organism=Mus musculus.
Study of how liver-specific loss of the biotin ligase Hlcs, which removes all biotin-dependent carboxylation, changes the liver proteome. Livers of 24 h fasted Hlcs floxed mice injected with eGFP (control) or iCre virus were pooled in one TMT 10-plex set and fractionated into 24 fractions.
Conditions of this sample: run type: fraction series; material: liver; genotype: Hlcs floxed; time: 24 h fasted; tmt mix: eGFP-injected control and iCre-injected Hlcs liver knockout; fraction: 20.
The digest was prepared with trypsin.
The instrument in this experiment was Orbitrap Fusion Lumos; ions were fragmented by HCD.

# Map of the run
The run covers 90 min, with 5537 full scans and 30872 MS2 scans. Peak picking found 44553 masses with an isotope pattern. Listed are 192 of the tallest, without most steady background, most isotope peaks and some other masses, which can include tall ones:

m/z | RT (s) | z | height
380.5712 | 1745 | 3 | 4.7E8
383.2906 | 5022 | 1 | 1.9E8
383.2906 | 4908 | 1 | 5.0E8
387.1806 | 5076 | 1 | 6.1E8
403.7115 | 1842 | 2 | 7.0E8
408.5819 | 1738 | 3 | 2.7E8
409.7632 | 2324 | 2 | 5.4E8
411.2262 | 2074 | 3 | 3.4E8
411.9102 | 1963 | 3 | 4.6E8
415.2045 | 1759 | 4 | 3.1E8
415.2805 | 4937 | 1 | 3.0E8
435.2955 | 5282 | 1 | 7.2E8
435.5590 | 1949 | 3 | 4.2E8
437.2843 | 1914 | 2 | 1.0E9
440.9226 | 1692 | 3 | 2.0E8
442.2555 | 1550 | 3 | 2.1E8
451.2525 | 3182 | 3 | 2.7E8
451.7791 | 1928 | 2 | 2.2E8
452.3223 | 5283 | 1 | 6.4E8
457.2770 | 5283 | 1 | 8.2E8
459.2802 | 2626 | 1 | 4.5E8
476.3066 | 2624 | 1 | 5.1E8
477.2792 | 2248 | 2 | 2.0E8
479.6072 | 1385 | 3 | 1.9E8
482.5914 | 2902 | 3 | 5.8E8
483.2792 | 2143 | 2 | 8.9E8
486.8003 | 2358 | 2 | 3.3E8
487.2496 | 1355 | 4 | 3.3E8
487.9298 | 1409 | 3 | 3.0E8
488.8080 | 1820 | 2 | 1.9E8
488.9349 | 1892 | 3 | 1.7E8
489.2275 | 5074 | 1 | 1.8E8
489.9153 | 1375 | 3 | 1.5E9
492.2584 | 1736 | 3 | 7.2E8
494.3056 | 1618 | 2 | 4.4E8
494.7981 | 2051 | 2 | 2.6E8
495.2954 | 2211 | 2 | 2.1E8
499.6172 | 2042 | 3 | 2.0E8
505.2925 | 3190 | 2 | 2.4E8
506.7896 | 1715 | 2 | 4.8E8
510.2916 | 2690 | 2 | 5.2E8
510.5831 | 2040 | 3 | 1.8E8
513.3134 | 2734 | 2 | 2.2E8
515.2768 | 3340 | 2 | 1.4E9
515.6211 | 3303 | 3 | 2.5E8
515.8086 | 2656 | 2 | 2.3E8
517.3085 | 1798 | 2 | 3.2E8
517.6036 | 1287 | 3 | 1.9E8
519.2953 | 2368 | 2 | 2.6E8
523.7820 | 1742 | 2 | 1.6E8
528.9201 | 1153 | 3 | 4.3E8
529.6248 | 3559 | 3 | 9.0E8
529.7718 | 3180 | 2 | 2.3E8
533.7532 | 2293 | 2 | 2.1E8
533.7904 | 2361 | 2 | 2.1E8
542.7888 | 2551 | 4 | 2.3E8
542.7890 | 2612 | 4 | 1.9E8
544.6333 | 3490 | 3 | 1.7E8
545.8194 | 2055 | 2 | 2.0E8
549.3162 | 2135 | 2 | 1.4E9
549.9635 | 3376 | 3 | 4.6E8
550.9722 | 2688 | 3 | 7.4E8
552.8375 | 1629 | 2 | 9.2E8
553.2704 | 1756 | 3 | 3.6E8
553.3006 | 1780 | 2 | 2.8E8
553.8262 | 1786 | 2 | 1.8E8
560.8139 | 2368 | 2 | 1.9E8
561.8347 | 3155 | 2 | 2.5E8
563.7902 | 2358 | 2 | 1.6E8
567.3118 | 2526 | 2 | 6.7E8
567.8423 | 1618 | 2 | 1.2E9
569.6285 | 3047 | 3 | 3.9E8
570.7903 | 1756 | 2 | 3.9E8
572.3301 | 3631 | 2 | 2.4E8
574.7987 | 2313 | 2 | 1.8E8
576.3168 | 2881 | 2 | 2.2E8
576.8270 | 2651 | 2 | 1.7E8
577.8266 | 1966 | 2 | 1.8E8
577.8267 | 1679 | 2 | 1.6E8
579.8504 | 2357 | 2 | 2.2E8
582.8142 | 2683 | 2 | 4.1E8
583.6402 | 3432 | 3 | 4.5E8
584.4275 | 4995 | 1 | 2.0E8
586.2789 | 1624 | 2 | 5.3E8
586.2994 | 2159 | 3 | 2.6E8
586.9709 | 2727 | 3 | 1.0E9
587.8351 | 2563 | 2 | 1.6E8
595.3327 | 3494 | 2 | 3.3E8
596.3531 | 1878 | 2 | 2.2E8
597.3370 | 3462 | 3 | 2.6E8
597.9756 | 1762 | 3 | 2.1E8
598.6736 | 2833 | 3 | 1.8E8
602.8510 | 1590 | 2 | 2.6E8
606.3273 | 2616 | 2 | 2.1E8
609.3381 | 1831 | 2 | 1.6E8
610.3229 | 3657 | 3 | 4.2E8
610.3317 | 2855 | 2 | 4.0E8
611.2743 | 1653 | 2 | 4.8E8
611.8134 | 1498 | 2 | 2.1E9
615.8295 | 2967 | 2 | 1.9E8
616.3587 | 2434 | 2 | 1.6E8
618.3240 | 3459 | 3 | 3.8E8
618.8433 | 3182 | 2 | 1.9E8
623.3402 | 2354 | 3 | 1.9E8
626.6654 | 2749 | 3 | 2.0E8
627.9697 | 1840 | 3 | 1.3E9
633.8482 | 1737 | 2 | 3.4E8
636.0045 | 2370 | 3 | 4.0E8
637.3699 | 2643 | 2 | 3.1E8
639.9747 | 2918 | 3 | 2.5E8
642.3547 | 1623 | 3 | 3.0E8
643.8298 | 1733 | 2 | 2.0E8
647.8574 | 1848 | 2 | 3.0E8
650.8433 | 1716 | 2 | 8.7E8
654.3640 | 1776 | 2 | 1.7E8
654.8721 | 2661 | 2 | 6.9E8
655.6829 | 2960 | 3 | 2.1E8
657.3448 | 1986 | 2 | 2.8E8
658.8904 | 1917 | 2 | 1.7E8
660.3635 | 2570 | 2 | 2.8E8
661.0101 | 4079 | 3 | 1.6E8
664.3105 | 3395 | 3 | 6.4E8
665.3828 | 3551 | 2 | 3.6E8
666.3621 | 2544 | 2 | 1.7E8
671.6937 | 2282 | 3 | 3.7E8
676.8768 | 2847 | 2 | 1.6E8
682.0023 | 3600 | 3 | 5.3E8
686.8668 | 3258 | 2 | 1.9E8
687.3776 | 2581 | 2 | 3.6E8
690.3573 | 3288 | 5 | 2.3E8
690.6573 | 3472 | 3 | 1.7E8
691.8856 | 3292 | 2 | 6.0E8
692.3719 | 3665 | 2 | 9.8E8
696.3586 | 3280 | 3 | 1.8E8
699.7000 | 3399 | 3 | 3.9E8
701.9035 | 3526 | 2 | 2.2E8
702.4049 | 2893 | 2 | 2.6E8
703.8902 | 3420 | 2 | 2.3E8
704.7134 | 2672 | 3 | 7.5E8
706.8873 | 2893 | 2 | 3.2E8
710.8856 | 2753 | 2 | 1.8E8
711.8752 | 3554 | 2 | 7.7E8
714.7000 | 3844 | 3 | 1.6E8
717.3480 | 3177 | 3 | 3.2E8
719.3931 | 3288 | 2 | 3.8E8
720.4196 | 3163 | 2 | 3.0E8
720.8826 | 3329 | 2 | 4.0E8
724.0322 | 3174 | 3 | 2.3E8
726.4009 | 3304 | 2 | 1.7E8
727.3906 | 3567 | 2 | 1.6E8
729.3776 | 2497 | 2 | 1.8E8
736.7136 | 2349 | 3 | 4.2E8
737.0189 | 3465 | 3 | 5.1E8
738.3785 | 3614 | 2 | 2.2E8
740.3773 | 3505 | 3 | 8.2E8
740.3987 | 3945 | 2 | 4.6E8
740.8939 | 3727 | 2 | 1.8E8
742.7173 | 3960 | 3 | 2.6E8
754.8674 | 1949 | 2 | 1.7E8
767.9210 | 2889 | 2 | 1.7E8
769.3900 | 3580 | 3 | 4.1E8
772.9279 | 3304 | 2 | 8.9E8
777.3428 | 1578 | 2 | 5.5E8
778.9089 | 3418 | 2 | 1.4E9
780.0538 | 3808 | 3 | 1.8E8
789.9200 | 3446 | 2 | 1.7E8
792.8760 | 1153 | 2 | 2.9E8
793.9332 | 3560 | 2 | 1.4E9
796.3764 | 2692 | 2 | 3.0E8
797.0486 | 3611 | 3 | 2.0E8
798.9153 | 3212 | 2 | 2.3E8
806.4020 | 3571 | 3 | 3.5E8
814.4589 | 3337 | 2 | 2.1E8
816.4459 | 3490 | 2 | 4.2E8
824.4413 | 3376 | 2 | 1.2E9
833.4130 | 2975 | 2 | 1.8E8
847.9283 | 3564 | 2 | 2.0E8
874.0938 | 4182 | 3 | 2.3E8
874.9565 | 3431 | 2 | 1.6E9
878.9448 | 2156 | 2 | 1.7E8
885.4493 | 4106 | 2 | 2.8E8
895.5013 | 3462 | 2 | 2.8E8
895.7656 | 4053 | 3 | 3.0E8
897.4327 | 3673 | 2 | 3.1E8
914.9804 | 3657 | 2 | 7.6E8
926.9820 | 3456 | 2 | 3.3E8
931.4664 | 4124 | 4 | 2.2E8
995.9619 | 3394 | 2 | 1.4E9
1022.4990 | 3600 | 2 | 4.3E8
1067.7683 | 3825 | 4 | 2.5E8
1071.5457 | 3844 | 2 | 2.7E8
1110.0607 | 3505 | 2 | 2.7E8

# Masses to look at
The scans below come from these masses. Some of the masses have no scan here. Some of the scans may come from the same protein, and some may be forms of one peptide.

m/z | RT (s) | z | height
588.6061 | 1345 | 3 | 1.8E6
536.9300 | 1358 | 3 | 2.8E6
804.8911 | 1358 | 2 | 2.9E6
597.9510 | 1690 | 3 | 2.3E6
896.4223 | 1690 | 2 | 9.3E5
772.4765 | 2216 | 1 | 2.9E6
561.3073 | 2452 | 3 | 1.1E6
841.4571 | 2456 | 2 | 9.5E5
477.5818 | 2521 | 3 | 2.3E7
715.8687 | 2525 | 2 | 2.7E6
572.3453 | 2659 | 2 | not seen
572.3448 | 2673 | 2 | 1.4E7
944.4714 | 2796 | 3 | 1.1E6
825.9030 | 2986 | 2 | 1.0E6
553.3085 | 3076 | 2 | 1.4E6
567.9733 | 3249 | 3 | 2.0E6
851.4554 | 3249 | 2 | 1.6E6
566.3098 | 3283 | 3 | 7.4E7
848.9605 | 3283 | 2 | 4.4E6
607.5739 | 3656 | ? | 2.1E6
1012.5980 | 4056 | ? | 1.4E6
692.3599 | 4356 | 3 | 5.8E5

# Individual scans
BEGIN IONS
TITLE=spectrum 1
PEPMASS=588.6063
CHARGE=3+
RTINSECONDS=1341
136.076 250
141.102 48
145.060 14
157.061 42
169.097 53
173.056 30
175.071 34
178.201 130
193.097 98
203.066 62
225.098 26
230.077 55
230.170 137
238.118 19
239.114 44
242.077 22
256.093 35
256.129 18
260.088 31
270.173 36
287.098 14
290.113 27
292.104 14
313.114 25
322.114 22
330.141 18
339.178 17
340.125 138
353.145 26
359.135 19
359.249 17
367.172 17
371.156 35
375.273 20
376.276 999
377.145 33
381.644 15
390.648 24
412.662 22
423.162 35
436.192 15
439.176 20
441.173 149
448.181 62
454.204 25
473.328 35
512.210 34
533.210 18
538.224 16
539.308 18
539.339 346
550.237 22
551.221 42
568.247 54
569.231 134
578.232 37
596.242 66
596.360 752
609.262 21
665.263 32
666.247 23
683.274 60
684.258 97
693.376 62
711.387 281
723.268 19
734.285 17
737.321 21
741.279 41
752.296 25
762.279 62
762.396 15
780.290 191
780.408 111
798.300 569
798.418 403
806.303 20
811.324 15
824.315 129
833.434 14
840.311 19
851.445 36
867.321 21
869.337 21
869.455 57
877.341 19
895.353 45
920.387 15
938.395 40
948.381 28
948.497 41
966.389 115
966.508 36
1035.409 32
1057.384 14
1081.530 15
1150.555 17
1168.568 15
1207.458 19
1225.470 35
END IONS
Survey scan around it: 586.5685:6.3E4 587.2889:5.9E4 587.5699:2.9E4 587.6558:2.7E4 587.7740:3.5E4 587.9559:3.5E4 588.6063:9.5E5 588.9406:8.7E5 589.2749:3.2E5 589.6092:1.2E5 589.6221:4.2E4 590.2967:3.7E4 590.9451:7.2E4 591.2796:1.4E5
Possible peptides:
- GGDGATHSDPASDGYK[TMT6plex] (prob. 99%)
Protein: Ensconsin (Map7, O88735)
Marked peaks: 136.076 (imm Y), 141.102 (int. PA-CO), 145.060 (int. GD-CO), 169.097 (int. PA), 173.056 (int. GD), 175.071 (int. SD-CO), 203.066 (int. SD), 225.098 (int. HS), 230.077 (b3), 230.170 (whole tag), 238.118 (int. PAS-H2O), 239.114 (int. TH), 242.077 (int. SDG-H2O), 256.129 (int. PAS), 260.088 (int. SDG), 270.173 (y2 2+), 287.098 (b4), 340.125 (b5-H2O), 359.249 (y1-NH3), 367.172 (int. GATH), 371.156 (int. SDPA), 376.276 (y1), 390.648 (b9-H2O 2+), 439.176 (b10-H2O 2+), 441.173 (b6-H2O), 448.181 (b10 2+), 539.339 (y2), 568.247 (a7), 578.232 (b7-H2O), 596.242 (b7), 596.360 (y3), 665.263 (b8-H2O), 683.274 (b8), 693.376 (y4-H2O), 711.387 (y4), 780.290 (b9-H2O), 780.408 (y5-H2O), 798.300 (b9), 798.418 (y5), 851.445 (y6-H2O), 869.455 (y6), 877.341 (b10-H2O), 895.353 (b10), 938.395 (a11), 948.381 (b11-H2O), 948.497 (y7-H2O), 966.389 (b11), 966.508 (y7), 1035.409 (b12-H2O), 1081.530 (y8), 1150.555 (y9-H2O), 1168.568 (y9), 1207.458 (b14-H2O), 1225.470 (b14)

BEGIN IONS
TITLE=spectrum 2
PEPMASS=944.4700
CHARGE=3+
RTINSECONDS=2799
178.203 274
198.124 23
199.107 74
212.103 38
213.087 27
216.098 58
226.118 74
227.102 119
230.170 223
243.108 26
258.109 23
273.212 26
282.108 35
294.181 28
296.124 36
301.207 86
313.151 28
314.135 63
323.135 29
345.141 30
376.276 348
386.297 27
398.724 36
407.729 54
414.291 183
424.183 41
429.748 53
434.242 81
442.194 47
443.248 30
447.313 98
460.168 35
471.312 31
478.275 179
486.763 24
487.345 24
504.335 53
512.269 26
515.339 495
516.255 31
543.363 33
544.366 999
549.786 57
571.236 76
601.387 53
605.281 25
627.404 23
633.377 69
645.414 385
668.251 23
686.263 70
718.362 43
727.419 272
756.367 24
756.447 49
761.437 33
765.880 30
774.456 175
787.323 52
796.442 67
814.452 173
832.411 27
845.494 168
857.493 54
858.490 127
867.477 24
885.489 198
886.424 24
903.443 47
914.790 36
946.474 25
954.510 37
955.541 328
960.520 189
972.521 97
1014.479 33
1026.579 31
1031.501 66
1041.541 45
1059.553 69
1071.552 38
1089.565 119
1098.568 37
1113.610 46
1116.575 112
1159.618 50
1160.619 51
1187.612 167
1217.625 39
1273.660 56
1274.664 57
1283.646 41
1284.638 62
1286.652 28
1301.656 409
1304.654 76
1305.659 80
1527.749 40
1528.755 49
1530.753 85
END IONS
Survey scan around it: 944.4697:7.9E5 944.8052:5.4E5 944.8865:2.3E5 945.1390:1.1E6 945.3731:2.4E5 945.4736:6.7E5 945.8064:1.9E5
Possible peptides:
- [TMT6plex]-ALTPDSASSGANPESQEDAETPAK[TMT6plex] (prob. 99%)
Protein: Pleckstrin homology domain-containing family O member 2 (Plekho2, Q8K124)
Marked peaks: 199.107 (int. TP), 212.103 (int. NP), 213.087 (int. PD), 216.098 (int. SQ), 227.102 (int. PE), 230.170 (whole tag), 243.108 (int. GAN), 258.109 (int. QE), 273.212 (a1), 296.124 (int. TPD-H2O), 301.207 (b1), 314.135 (int. TPD), 345.141 (int. ESQ), 376.276 (y1), 386.297 (a2), 414.291 (b2), 442.194 (int. PESQ), 447.313 (y2), 460.168 (int. SQED), 487.345 (a3), 515.339 (b3), 544.366 (y3), 571.236 (int. PESQE), 627.404 (y4-H2O), 645.414 (y4), 686.263 (int. PESQED), 727.419 (b5), 756.447 (y5-H2O), 765.880 (y12 2+), 774.456 (y5), 796.442 (b6-H2O), 814.452 (b6), 845.494 (y6), 857.493 (a7), 867.477 (b7-H2O), 885.489 (b7), 954.510 (b8-H2O), 960.520 (y7), 972.521 (b8), 1041.541 (b9-H2O), 1059.553 (b9), 1071.552 (y8-H2O), 1089.565 (y8), 1098.568 (b10-H2O), 1116.575 (b10), 1159.618 (a11), 1160.619 (a11 13C), 1187.612 (b11), 1217.625 (y9), 1273.660 (a12), 1274.664 (a12 13C), 1283.646 (b12-H2O), 1284.638 (b12-NH3), 1286.652 (y10-H2O), 1301.656 (b12), 1304.654 (y10), 1305.659 (y10 13C), 1527.749 (b14), 1528.755 (b14 13C), 1530.753 (y12)

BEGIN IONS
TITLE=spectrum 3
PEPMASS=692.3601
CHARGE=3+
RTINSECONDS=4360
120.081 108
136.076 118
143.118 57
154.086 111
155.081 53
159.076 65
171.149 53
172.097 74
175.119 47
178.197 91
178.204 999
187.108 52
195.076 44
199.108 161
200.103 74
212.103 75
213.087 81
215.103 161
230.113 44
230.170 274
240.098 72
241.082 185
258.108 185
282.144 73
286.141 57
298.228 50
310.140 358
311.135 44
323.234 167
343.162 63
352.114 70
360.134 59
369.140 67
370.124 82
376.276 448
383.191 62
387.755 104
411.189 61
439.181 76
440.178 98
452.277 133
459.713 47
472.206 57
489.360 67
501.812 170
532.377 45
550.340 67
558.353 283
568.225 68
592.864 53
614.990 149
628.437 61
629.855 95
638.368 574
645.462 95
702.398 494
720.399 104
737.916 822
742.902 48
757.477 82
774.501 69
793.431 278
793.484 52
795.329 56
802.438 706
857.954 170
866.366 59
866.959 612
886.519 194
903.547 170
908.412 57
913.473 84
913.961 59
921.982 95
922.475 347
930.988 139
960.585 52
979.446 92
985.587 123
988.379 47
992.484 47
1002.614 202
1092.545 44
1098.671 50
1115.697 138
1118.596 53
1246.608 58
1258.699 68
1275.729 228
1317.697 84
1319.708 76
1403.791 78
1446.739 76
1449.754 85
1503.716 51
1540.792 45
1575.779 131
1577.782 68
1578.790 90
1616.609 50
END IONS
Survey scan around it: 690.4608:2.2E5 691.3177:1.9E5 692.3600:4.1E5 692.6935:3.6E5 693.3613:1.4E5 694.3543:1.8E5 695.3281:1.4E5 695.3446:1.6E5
Possible peptides: none found

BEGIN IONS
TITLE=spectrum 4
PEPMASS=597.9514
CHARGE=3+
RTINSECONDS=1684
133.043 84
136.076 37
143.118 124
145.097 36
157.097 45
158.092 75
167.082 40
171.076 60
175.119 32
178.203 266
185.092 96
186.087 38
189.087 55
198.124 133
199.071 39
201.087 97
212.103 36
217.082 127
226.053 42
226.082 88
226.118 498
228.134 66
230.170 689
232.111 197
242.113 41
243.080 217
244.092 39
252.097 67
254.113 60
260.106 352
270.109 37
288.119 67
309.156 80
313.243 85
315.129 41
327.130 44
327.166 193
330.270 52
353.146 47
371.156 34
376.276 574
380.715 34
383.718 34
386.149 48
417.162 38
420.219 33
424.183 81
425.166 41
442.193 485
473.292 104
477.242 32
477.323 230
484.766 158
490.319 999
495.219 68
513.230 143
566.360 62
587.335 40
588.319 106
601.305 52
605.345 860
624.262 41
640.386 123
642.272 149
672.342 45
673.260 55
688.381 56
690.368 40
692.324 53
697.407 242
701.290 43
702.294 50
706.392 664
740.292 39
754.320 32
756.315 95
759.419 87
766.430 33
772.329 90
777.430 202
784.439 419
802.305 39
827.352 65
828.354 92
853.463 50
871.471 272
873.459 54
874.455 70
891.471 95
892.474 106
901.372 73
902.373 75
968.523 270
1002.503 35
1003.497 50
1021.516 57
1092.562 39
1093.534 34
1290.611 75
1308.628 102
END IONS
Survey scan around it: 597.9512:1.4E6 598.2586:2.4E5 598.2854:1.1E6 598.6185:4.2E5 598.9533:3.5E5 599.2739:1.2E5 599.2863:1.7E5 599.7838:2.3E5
Possible peptides:
- VC[Carbamidomethyl]PQTDAENATDNK[TMT6plex] (prob. 99%)
Protein: Kinesin-like protein KIF21A (Kif21a, Q9QXL2)
Marked peaks: 133.043 (imm C(cam)), 230.170 (whole tag), 232.111 (a2), 260.106 (b2), 270.109 (int. TDA-H2O), 288.119 (int. TDA), 309.156 (int. PQT-H2O), 315.129 (int. AEN), 327.166 (int. PQT), 376.276 (y1), 386.149 (int. C[Carbamidomethyl]PQ), 417.162 (int. TDAE), 442.193 (int. PQTD), 473.292 (y2-NH3), 490.319 (y2), 513.230 (int. PQTDA), 587.335 (y3-H2O), 588.319 (y3-NH3), 605.345 (y3), 642.272 (int. PQTDAE), 688.381 (y4-H2O), 701.290 (b6), 706.392 (y4), 754.320 (b7-H2O), 759.419 (y5-H2O), 772.329 (b7), 777.430 (y5), 873.459 (y6-H2O), 891.471 (y6), 892.474 (y6 13C), 901.372 (b8), 902.373 (b8 13C), 1002.503 (y7-H2O), 1003.497 (y7-NH3), 1290.611 (y10-NH3)

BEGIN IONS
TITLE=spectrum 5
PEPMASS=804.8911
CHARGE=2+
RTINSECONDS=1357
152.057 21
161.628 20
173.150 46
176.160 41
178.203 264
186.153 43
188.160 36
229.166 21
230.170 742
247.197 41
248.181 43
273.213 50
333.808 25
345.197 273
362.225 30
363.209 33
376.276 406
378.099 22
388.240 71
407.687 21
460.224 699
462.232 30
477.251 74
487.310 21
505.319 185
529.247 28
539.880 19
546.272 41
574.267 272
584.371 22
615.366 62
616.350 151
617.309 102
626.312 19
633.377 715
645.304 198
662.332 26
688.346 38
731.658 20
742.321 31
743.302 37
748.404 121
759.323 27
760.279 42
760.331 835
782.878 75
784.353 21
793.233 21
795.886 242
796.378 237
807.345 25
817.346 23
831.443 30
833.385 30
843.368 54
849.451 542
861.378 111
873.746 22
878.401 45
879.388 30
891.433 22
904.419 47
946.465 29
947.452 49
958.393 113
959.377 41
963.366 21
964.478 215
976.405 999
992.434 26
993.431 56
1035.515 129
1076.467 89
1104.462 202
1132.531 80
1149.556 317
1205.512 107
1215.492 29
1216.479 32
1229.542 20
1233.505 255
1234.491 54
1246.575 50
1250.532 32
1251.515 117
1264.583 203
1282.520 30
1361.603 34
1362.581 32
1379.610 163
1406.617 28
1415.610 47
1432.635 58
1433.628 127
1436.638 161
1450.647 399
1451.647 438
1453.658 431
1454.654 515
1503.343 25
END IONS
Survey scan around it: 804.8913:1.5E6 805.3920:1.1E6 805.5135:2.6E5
Possible peptides:
- [TMT6plex]-DDNADTDQEK[TMT6plex] (prob. 99%)
Protein: Kinesin-like protein KIF21A (Kif21a, Q9QXL2)
Marked peaks: 230.170 (whole tag), 345.197 (b1), 376.276 (y1), 460.224 (b2), 487.310 (y2-H2O), 505.319 (y2), 546.272 (a3), 574.267 (b3), 615.366 (y3-H2O), 616.350 (y3-NH3), 617.309 (a4), 633.377 (y3), 645.304 (b4), 742.321 (b5-H2O), 743.302 (b5-NH3), 748.404 (y4), 760.331 (b5), 795.886 (parent-H2O 2+), 796.378 (parent-NH3 2+), 831.443 (y5-H2O), 833.385 (a6), 843.368 (b6-H2O), 849.451 (y5), 861.378 (b6), 946.465 (y6-H2O), 947.452 (y6-NH3), 958.393 (b7-H2O), 959.377 (b7-NH3), 964.478 (y6), 976.405 (b7), 1035.515 (y7), 1076.467 (a8), 1104.462 (b8), 1132.531 (y8-NH3), 1149.556 (y8), 1205.512 (a9), 1215.492 (b9-H2O), 1216.479 (b9-NH3), 1233.505 (b9), 1246.575 (y9-H2O), 1264.583 (y9)

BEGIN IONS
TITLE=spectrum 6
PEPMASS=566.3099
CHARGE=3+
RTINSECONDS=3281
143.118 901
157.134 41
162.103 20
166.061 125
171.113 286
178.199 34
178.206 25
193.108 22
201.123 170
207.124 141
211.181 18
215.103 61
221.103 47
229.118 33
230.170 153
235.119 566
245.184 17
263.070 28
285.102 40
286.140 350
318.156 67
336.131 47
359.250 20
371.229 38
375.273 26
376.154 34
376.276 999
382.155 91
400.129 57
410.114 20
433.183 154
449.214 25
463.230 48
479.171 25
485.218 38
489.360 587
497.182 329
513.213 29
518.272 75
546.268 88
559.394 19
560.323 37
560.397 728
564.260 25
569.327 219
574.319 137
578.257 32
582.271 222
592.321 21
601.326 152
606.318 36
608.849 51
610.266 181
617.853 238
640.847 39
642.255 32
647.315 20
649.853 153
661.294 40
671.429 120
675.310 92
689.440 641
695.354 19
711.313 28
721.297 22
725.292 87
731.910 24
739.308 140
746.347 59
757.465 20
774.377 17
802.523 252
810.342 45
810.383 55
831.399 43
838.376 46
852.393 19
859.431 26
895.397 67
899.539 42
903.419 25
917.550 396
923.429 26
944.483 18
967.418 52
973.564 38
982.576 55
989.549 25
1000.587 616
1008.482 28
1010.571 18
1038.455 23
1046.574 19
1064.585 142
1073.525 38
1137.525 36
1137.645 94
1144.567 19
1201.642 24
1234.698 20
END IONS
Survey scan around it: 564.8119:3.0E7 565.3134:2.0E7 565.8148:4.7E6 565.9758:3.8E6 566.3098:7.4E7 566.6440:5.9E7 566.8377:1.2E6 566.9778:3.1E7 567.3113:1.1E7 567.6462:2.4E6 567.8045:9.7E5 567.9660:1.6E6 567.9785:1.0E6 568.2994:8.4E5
Possible peptides:
- AVDIPHM[Oxidation]DIEALK[TMT6plex] (prob. 99%)
Protein: Large ribosomal subunit protein uL1 (Rpl10a, P53026)
Marked peaks: 143.118 (a2), 171.113 (b2), 201.123 (int. DI-CO), 207.124 (int. PH-CO), 215.103 (int. VD), 229.118 (int. DI), 230.170 (whole tag), 235.119 (int. PH), 245.184 (y2 2+), 263.070 (int. M[Oxidation]D), 285.102 (int. HM[Oxidation]), 286.140 (b3), 359.250 (y1-NH3), 376.154 (int. M[Oxidation]DI), 376.276 (y1), 382.155 (int. PHM[Oxidation]), 400.129 (int. HM[Oxidation]D), 463.230 (int. DIPH), 489.360 (y2), 497.182 (int. PHM[Oxidation]D), 513.213 (int. HM[Oxidation]DI), 560.397 (y3), 569.327 (y8-CH4SO 2+), 592.321 (y8-H2O 2+), 601.326 (y8 2+), 610.266 (int. PHM[Oxidation]DI), 617.853 (y9-CH4SO 2+), 640.847 (y9-H2O 2+), 649.853 (y9 2+), 671.429 (y4-H2O), 689.440 (y4), 739.308 (int. PHM[Oxidation]DIE), 802.523 (y5), 831.399 (b8-CH4SO), 895.397 (b8), 899.539 (y6-H2O), 917.550 (y6), 944.483 (b9-CH4SO), 1000.587 (y7-CH4SO), 1008.482 (b9), 1046.574 (y7-H2O), 1064.585 (y7), 1073.525 (b10-CH4SO), 1137.525 (b10), 1137.645 (y8-CH4SO), 1144.567 (b11-CH4SO), 1201.642 (y8), 1234.698 (y9-CH4SO)

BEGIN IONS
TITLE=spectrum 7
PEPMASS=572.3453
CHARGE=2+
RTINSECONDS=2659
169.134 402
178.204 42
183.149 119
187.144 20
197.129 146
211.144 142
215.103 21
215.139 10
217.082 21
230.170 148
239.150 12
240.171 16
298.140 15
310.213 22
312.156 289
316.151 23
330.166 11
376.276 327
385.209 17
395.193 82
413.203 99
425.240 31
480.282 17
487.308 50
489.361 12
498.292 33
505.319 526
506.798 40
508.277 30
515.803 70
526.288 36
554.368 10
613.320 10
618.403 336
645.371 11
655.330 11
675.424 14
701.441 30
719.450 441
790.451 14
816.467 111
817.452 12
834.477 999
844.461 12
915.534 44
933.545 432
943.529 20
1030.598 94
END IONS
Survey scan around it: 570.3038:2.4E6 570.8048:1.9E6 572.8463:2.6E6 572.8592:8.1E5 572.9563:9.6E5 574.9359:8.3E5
Possible peptides:
- IPVDTLEK[TMT6plex] (prob. 99%)
Protein: Complex I assembly factor ACAD9, mitochondrial (Acad9, Q8JZN5)
Marked peaks: 169.134 (int. PV-CO), 183.149 (a2), 187.144 (int. TL-CO), 197.129 (int. PV), 211.144 (b2), 215.103 (int. VD), 215.139 (int. TL), 217.082 (int. DT), 230.170 (whole tag), 298.140 (int. VDT-H2O), 310.213 (b3), 312.156 (int. PVD), 316.151 (int. VDT), 330.166 (int. DTL), 376.276 (y1), 413.203 (int. PVDT), 425.240 (b4), 487.308 (y2-H2O), 498.292 (a5), 505.319 (y2), 506.798 (y7-H2O 2+), 508.277 (b5-H2O), 515.803 (y7 2+), 526.288 (b5), 618.403 (y3), 655.330 (int. PVDTLE), 701.441 (y4-H2O), 719.450 (y4), 816.467 (y5-H2O), 817.452 (y5-NH3), 834.477 (y5), 915.534 (y6-H2O), 933.545 (y6), 1030.598 (y7)

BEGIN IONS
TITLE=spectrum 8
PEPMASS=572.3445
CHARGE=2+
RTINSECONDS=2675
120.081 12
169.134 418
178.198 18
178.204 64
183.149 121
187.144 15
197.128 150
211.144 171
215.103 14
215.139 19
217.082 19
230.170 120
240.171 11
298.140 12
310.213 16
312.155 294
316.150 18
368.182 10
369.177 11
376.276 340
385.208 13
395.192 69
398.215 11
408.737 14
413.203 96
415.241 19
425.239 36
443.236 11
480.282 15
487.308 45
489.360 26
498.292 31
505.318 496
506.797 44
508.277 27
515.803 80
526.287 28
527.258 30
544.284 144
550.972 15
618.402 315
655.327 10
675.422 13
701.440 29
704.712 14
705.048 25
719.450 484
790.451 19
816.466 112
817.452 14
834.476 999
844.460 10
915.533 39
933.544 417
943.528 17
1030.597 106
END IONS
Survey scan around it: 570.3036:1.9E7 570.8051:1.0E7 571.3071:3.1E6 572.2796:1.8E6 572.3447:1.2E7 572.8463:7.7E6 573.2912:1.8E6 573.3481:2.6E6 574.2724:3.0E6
The same precursor as scan 7 and at about the same time. Recurring here: scan 7's y1, y2, y3, y4, y5, y6, y7 and y7 2+.
Possible peptides:
- IPVDTLEK[TMT6plex] (prob. 99%)
Protein: Complex I assembly factor ACAD9, mitochondrial (Acad9, Q8JZN5)
Marked peaks: 169.134 (int. PV-CO), 183.149 (a2), 187.144 (int. TL-CO), 197.128 (int. PV), 211.144 (b2), 215.103 (int. VD), 215.139 (int. TL), 217.082 (int. DT), 230.170 (whole tag), 298.140 (int. VDT-H2O), 310.213 (b3), 312.155 (int. PVD), 316.150 (int. VDT), 376.276 (y1), 408.737 (y5-H2O 2+), 413.203 (int. PVDT), 425.239 (b4), 487.308 (y2-H2O), 498.292 (a5), 505.318 (y2), 506.797 (y7-H2O 2+), 508.277 (b5-H2O), 515.803 (y7 2+), 526.287 (b5), 618.402 (y3), 655.327 (int. PVDTLE), 701.440 (y4-H2O), 719.450 (y4), 816.466 (y5-H2O), 817.452 (y5-NH3), 834.476 (y5), 915.533 (y6-H2O), 933.544 (y6), 1030.597 (y7)

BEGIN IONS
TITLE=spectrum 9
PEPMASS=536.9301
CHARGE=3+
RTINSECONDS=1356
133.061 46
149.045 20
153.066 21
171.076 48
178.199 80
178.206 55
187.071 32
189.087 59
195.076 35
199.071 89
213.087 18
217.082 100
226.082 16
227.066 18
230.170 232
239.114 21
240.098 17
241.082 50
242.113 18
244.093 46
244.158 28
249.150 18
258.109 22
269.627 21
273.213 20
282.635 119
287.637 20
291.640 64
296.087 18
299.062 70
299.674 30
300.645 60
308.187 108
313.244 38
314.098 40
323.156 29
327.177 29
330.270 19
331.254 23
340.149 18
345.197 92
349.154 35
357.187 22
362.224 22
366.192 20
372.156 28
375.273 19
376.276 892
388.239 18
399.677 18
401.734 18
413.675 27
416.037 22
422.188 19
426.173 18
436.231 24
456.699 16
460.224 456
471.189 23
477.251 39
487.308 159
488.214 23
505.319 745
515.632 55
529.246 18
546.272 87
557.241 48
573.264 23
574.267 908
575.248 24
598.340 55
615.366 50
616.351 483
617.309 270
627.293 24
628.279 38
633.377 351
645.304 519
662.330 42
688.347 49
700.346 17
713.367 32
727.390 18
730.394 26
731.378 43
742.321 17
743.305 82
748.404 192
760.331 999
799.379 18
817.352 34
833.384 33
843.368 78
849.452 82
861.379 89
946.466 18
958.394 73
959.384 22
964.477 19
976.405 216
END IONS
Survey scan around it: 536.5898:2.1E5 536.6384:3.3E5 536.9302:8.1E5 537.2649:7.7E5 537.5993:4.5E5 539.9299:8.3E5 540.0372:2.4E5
The same neutral mass as scan 5, at another charge and at about the same time. Shared peaks include that scan's b6, b7, y1, y2, y3, y4, y5 and y6.
Possible peptides:
- [TMT6plex]-DDNADTDQEK[TMT6plex] (prob. 99%)
Protein: Kinesin-like protein KIF21A (Kif21a, Q9QXL2)
Marked peaks: 187.071 (int. AD), 189.087 (int. DT-CO), 199.071 (int. DT-H2O), 217.082 (int. DT), 230.170 (whole tag), 240.098 (int. QE-H2O), 244.093 (int. DQ), 244.158 (y2-H2O 2+), 258.109 (int. QE), 308.187 (y3-H2O 2+), 345.197 (b1), 366.192 (y4-NH3 2+), 376.276 (y1), 460.224 (b2), 487.308 (y2-H2O), 505.319 (y2), 546.272 (a3), 557.241 (b3-NH3), 574.267 (b3), 615.366 (y3-H2O), 616.351 (y3-NH3), 617.309 (a4), 627.293 (b4-H2O), 628.279 (b4-NH3), 633.377 (y3), 645.304 (b4), 730.394 (y4-H2O), 731.378 (y4-NH3), 742.321 (b5-H2O), 743.305 (b5-NH3), 748.404 (y4), 760.331 (b5), 833.384 (a6), 843.368 (b6-H2O), 849.452 (y5), 861.379 (b6), 946.466 (y6-H2O), 958.394 (b7-H2O), 959.384 (b7-NH3), 964.477 (y6), 976.405 (b7)

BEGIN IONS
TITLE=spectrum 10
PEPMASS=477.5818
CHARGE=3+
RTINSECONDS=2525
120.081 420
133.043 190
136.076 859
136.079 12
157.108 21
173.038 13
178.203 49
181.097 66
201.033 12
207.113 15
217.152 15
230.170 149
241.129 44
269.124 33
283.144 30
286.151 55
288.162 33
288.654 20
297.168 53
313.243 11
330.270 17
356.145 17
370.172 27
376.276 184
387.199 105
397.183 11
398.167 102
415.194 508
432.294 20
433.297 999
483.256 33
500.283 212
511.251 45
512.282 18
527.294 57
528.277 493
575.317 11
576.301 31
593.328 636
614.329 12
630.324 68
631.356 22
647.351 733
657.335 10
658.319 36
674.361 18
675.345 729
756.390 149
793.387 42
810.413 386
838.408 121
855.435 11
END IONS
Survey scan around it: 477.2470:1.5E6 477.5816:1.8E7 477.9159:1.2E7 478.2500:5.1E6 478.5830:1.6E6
Possible peptides:
- REEIFYC[Carbamidomethyl]GK[TMT6plex] (prob. 99%)
Protein: Aldo-keto reductase family 1 member D1 (Akr1d1, Q8VCX1)
Marked peaks: 120.081 (imm F), 133.043 (imm C(cam)), 136.076 (imm Y), 217.152 (y2 2+), 230.170 (whole tag), 269.124 (b2-NH3), 286.151 (b2), 288.654 (y3-NH3 2+), 297.168 (y3 2+), 376.276 (y1), 387.199 (a3), 397.183 (b3-H2O), 398.167 (b3-NH3), 415.194 (b3), 433.297 (y2), 500.283 (a4), 511.251 (b4-NH3), 528.277 (b4), 575.317 (y3-H2O), 576.301 (y3-NH3), 593.328 (y3), 647.351 (a5), 657.335 (b5-H2O), 658.319 (b5-NH3), 675.345 (b5), 756.390 (y4), 810.413 (a6), 838.408 (b6)

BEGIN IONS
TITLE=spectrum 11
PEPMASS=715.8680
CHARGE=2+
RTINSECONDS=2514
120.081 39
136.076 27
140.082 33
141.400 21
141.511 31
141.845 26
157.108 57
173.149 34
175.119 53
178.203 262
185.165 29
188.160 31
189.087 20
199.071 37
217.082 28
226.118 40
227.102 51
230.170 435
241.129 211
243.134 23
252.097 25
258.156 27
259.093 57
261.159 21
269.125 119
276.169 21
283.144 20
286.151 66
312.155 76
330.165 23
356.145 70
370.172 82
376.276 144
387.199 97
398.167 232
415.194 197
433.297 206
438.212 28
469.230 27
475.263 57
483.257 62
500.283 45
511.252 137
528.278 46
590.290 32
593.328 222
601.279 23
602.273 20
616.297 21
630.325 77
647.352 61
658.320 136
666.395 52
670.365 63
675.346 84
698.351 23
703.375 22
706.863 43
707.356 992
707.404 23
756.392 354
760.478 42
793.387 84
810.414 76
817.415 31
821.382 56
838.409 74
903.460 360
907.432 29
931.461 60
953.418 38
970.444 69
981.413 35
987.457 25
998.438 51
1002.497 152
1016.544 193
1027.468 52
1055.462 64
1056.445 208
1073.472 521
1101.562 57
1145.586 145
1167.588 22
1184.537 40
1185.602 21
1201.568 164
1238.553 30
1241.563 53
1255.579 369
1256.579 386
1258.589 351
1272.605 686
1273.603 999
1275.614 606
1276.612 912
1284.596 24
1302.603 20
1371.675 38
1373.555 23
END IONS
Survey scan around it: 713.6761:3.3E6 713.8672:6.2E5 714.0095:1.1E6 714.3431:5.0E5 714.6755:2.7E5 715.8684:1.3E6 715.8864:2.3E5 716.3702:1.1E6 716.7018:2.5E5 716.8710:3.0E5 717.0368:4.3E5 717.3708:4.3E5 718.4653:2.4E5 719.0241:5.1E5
The same neutral mass as scan 10, at another charge and at about the same time. Shared peaks include scan 10's b3, b4, b5, b6, y1, y2, y3 and y4.
Possible peptides:
- REEIFYC[Carbamidomethyl]GK[TMT6plex] (prob. 99%)
Protein: Aldo-keto reductase family 1 member D1 (Akr1d1, Q8VCX1)
Marked peaks: 120.081 (imm F), 136.076 (imm Y), 230.170 (whole tag), 258.156 (a2), 269.125 (b2-NH3), 286.151 (b2), 376.276 (y1), 387.199 (a3), 398.167 (b3-NH3), 415.194 (b3), 433.297 (y2), 500.283 (a4), 511.252 (b4-NH3), 528.278 (b4), 593.328 (y3), 647.352 (a5), 658.320 (b5-NH3), 675.346 (b5), 706.863 (parent-H2O 2+), 707.356 (parent-NH3 2+), 756.392 (y4), 810.414 (a6), 821.382 (b6-NH3), 838.409 (b6), 903.460 (y5), 970.444 (a7), 981.413 (b7-NH3), 998.438 (b7), 1016.544 (y6), 1027.468 (a8), 1055.462 (b8), 1145.586 (y7)

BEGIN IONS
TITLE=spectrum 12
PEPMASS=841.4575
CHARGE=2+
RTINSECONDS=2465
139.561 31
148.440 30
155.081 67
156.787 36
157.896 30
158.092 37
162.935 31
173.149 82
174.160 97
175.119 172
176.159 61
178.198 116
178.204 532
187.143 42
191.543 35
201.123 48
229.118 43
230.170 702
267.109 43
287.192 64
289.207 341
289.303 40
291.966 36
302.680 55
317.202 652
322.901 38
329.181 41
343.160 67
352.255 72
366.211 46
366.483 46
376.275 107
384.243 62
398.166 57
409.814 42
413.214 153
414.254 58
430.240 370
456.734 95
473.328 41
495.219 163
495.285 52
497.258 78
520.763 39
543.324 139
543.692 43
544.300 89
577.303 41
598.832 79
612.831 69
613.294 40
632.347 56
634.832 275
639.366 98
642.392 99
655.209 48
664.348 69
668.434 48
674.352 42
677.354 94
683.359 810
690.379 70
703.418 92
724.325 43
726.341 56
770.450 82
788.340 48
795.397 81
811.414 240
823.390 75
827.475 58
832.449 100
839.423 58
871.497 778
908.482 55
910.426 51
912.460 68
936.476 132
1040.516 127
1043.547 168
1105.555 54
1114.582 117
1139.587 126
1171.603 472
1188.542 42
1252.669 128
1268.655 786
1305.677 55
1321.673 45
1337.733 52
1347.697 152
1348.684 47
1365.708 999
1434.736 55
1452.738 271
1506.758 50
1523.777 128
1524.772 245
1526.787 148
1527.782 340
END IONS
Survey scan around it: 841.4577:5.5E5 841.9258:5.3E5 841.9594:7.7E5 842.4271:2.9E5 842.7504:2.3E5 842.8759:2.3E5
Possible peptides:
- [TMT6plex]-SPPGAGDTQVLPASR (prob. 99%)
Protein: Reticulophagy regulator 3 (Retreg3, Q9CQV4)
Marked peaks: 155.081 (int. PG), 158.092 (y1-NH3), 175.119 (y1), 230.170 (whole tag), 289.207 (a1), 317.202 (b1), 329.181 (int. TQV), 398.166 (int. PGAGD), 413.214 (y4-NH3), 414.254 (b2), 430.240 (y4), 495.219 (int. PPGAGD), 543.324 (y5), 577.303 (y12-H2O 2+), 634.832 (y13 2+), 639.366 (b5), 642.392 (y6), 674.352 (y14-H2O 2+), 683.359 (y14 2+), 770.450 (y7), 811.414 (b7), 832.449 (parent-H2O 2+), 871.497 (y8), 912.460 (b8), 1040.516 (b9), 1043.547 (y10), 1114.582 (y11), 1139.587 (b10), 1171.603 (y12), 1252.669 (b11), 1268.655 (y13), 1347.697 (y14-H2O), 1348.684 (y14-NH3), 1365.708 (y14)

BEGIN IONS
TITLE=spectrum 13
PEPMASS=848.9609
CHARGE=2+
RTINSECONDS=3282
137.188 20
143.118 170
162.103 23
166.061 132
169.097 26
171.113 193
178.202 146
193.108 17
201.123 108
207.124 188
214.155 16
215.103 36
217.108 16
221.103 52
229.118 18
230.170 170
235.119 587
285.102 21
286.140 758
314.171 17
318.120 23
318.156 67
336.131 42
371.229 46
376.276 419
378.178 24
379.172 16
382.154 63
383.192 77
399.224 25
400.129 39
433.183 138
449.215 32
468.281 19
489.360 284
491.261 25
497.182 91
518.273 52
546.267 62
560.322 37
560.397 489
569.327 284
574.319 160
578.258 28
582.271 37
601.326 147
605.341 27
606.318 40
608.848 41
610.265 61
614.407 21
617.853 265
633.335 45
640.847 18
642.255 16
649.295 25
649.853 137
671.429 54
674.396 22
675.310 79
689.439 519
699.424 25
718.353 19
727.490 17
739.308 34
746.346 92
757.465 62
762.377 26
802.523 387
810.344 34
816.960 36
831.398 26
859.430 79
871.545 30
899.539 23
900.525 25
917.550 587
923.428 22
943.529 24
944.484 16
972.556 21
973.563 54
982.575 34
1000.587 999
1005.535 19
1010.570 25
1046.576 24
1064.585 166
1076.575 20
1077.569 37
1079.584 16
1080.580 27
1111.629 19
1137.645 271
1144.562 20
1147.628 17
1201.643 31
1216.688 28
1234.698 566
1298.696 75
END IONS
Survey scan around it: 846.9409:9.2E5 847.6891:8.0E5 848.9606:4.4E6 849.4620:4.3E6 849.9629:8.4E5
The same neutral mass as scan 6, at another charge and at about the same time. Recurring here: scan 6's y3, y4, y5, y6, y7, y8, y8 2+ and y9 2+.
Possible peptides:
- AVDIPHM[Oxidation]DIEALK[TMT6plex] (prob. 99%)
Protein: Large ribosomal subunit protein uL1 (Rpl10a, P53026)
Marked peaks: 143.118 (a2), 171.113 (b2), 201.123 (int. DI-CO), 207.124 (int. PH-CO), 215.103 (int. VD), 229.118 (int. DI), 230.170 (whole tag), 235.119 (int. PH), 285.102 (int. HM[Oxidation]), 286.140 (b3), 314.171 (int. IEA), 371.229 (a4), 376.276 (y1), 382.154 (int. PHM[Oxidation]), 399.224 (b4), 400.129 (int. HM[Oxidation]D), 489.360 (y2), 497.182 (int. PHM[Oxidation]D), 560.397 (y3), 569.327 (y8-CH4SO 2+), 601.326 (y8 2+), 605.341 (a6), 610.265 (int. PHM[Oxidation]DI), 617.853 (y9-CH4SO 2+), 633.335 (b6), 640.847 (y9-H2O 2+), 649.853 (y9 2+), 671.429 (y4-H2O), 689.439 (y4), 739.308 (int. PHM[Oxidation]DIE), 802.523 (y5), 816.960 (parent-CH4SO 2+), 831.398 (b8-CH4SO), 899.539 (y6-H2O), 900.525 (y6-NH3), 917.550 (y6), 944.484 (b9-CH4SO), 1000.587 (y7-CH4SO), 1046.576 (y7-H2O), 1064.585 (y7), 1137.645 (y8-CH4SO), 1144.562 (b11-CH4SO), 1201.643 (y8), 1234.698 (y9-CH4SO), 1298.696 (y9)

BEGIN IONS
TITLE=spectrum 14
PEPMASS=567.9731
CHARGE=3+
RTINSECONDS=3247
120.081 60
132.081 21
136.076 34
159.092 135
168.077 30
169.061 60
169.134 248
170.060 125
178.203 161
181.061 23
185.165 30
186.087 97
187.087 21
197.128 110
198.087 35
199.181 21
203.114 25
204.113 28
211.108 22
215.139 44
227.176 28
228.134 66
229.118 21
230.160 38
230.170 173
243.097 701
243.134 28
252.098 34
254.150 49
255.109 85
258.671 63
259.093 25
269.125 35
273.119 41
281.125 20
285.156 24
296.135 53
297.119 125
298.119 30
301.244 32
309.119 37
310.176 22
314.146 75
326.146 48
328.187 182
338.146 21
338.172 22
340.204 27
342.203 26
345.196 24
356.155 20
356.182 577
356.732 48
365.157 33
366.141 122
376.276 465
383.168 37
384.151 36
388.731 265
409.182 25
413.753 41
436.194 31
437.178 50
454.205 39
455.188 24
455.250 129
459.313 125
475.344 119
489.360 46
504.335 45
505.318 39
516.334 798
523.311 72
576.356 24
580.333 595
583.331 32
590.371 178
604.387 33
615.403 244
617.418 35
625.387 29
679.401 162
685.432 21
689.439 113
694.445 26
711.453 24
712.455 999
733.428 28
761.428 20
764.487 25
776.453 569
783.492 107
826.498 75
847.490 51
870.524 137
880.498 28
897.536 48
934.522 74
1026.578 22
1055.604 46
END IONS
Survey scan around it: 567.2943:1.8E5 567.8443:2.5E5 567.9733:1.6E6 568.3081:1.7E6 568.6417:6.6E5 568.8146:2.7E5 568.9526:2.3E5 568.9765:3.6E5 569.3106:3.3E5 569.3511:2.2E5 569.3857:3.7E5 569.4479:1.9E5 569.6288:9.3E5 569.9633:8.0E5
Possible peptides:
- [Acetyl]-AELVQGQSAPVGM[Oxidation]K[TMT6plex] (prob. 99%)
Protein: Far upstream element (FUSE) binding protein 3 (Fubp3, Q3TIX6)
Marked peaks: 230.170 (whole tag), 243.097 (b2), 254.150 (int. PVG), 255.109 (int. GQS-H2O), 273.119 (int. GQS), 285.156 (int. VQG), 314.146 (int. QGQ), 328.187 (a3), 338.172 (b3-H2O), 340.204 (y4 2+), 342.203 (int. ELV), 356.182 (b3), 356.732 (y5-CH4SO 2+), 376.276 (y1), 388.731 (y5 2+), 455.250 (b4), 459.313 (y2-CH4SO), 516.334 (y3-CH4SO), 523.311 (y2), 580.333 (y3), 615.403 (y4-CH4SO), 679.401 (y4), 712.455 (y5-CH4SO), 776.453 (y5), 783.492 (y6-CH4SO), 847.490 (y6), 870.524 (y7-CH4SO), 934.522 (y7), 1055.604 (y9-CH4SO)

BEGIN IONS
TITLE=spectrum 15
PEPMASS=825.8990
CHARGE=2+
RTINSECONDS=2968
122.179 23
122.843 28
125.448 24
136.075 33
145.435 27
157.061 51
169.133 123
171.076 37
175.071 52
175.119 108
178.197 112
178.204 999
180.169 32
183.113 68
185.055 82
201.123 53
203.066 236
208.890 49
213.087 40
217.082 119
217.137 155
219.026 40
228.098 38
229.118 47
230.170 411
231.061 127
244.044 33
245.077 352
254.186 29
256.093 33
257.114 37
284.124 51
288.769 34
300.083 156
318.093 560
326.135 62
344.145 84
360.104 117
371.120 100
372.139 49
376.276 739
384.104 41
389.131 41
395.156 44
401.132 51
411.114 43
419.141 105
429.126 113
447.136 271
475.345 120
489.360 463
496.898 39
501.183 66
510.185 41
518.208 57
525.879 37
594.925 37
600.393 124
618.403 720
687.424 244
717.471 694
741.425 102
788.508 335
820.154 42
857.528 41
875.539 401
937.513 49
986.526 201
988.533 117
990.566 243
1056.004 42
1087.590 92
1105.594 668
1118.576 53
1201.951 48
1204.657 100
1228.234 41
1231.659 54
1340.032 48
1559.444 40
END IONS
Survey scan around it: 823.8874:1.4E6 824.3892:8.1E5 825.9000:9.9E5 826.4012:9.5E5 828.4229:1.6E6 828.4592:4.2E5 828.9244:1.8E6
Possible peptides:
- SDDEVDDSAVELK[TMT6plex] (prob. 99%)
Protein: Collagen alpha-3(VI) chain (Col6a3, E9PWQ3)
Marked peaks: 175.071 (a2), 185.055 (b2-H2O), 201.123 (int. EV-CO), 203.066 (b2), 217.082 (int. DE-CO), 229.118 (int. EV), 230.170 (whole tag), 231.061 (int. DD), 245.077 (int. DE), 300.083 (b3-H2O), 318.093 (b3), 326.135 (int. DEV-H2O), 344.145 (int. DEV), 360.104 (int. DDE), 376.276 (y1), 389.131 (int. DDSA), 419.141 (a4), 429.126 (b4-H2O), 447.136 (b4), 489.360 (y2), 600.393 (y3-H2O), 618.403 (y3), 717.471 (y4), 788.508 (y5), 857.528 (y6-H2O), 875.539 (y6), 990.566 (y7), 1087.590 (y8-H2O), 1105.594 (y8), 1204.657 (y9)

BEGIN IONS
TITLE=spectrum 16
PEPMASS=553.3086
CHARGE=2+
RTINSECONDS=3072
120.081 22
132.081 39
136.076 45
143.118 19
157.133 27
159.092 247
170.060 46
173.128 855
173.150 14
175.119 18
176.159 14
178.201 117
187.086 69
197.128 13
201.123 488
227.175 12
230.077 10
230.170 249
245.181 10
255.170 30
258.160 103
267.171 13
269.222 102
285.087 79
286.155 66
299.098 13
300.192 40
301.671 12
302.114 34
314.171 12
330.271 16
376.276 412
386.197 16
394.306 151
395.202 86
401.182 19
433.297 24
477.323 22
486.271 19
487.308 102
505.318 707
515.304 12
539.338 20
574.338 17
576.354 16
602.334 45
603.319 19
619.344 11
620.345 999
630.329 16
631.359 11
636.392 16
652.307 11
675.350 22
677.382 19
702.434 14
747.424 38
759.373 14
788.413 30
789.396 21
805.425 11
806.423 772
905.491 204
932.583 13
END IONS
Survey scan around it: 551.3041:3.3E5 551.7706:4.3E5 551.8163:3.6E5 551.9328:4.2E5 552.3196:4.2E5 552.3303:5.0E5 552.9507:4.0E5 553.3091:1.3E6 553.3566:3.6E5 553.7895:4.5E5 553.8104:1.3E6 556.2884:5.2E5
Possible peptides:
- SIVWDEK[TMT6plex] (prob. 98%)
Protein: Protein transport protein Sec16A (Sec16a, E9QAT4)
Marked peaks: 159.092 (imm W), 173.128 (a2), 201.123 (b2), 230.170 (whole tag), 258.160 (int. VW-CO), 286.155 (int. VW), 300.192 (b3), 302.114 (int. WD), 376.276 (y1), 395.202 (y4-NH3 2+), 401.182 (int. VWD), 486.271 (b4), 487.308 (y2-H2O), 505.318 (y2), 602.334 (y3-H2O), 603.319 (y3-NH3), 620.345 (y3), 788.413 (y4-H2O), 789.396 (y4-NH3), 806.423 (y4), 905.491 (y5)

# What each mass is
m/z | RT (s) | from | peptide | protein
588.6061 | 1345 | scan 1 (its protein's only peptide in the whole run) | GGDGATHSDPASDGYK[TMT6plex] | Map7 (rests on one peptide)
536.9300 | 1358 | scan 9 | [TMT6plex]-DDNADTDQEK[TMT6plex] | Kif21a
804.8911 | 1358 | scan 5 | [TMT6plex]-DDNADTDQEK[TMT6plex] | Kif21a
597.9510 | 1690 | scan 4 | VC[Carbamidomethyl]PQTDAENATDNK[TMT6plex] | Kif21a
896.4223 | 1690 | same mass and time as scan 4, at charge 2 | VC[Carbamidomethyl]PQTDAENATDNK[TMT6plex] | Kif21a
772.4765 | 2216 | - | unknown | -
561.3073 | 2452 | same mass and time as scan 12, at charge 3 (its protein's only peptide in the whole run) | [TMT6plex]-SPPGAGDTQVLPASR | Retreg3 (rests on one peptide)
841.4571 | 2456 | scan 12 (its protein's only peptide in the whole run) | [TMT6plex]-SPPGAGDTQVLPASR | Retreg3 (rests on one peptide)
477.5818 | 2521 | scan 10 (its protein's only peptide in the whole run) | REEIFYC[Carbamidomethyl]GK[TMT6plex] | Akr1d1 (rests on one peptide)
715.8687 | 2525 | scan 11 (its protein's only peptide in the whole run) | REEIFYC[Carbamidomethyl]GK[TMT6plex] | Akr1d1 (rests on one peptide)
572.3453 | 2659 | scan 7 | IPVDTLEK[TMT6plex] | Acad9
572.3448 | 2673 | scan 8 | IPVDTLEK[TMT6plex] | Acad9
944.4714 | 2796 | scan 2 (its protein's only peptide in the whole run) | [TMT6plex]-ALTPDSASSGANPESQEDAETPAK[TMT6plex] | Plekho2 (rests on one peptide)
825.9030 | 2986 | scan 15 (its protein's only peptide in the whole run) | SDDEVDDSAVELK[TMT6plex] | Col6a3 (rests on one peptide)
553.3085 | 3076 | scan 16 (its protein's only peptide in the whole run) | SIVWDEK[TMT6plex] | Sec16a (rests on one peptide)
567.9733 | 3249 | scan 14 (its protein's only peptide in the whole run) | [Acetyl]-AELVQGQSAPVGM[Oxidation]K[TMT6plex] | Fubp3 (rests on one peptide)
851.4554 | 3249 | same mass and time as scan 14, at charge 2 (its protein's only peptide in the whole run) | [Acetyl]-AELVQGQSAPVGM[Oxidation]K[TMT6plex] | Fubp3 (rests on one peptide)
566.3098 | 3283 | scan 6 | AVDIPHM[Oxidation]DIEALK[TMT6plex] | Rpl10a
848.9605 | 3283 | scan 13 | AVDIPHM[Oxidation]DIEALK[TMT6plex] | Rpl10a
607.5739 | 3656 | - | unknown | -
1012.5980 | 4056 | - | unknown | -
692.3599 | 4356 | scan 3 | unknown | -

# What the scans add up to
- Scans 4, 5 and 9: 2 peptides of Kinesin-like protein KIF21A (Kif21a, Q9QXL2). These scans cover residues 239-252 and 576-585 of its 1672 residues.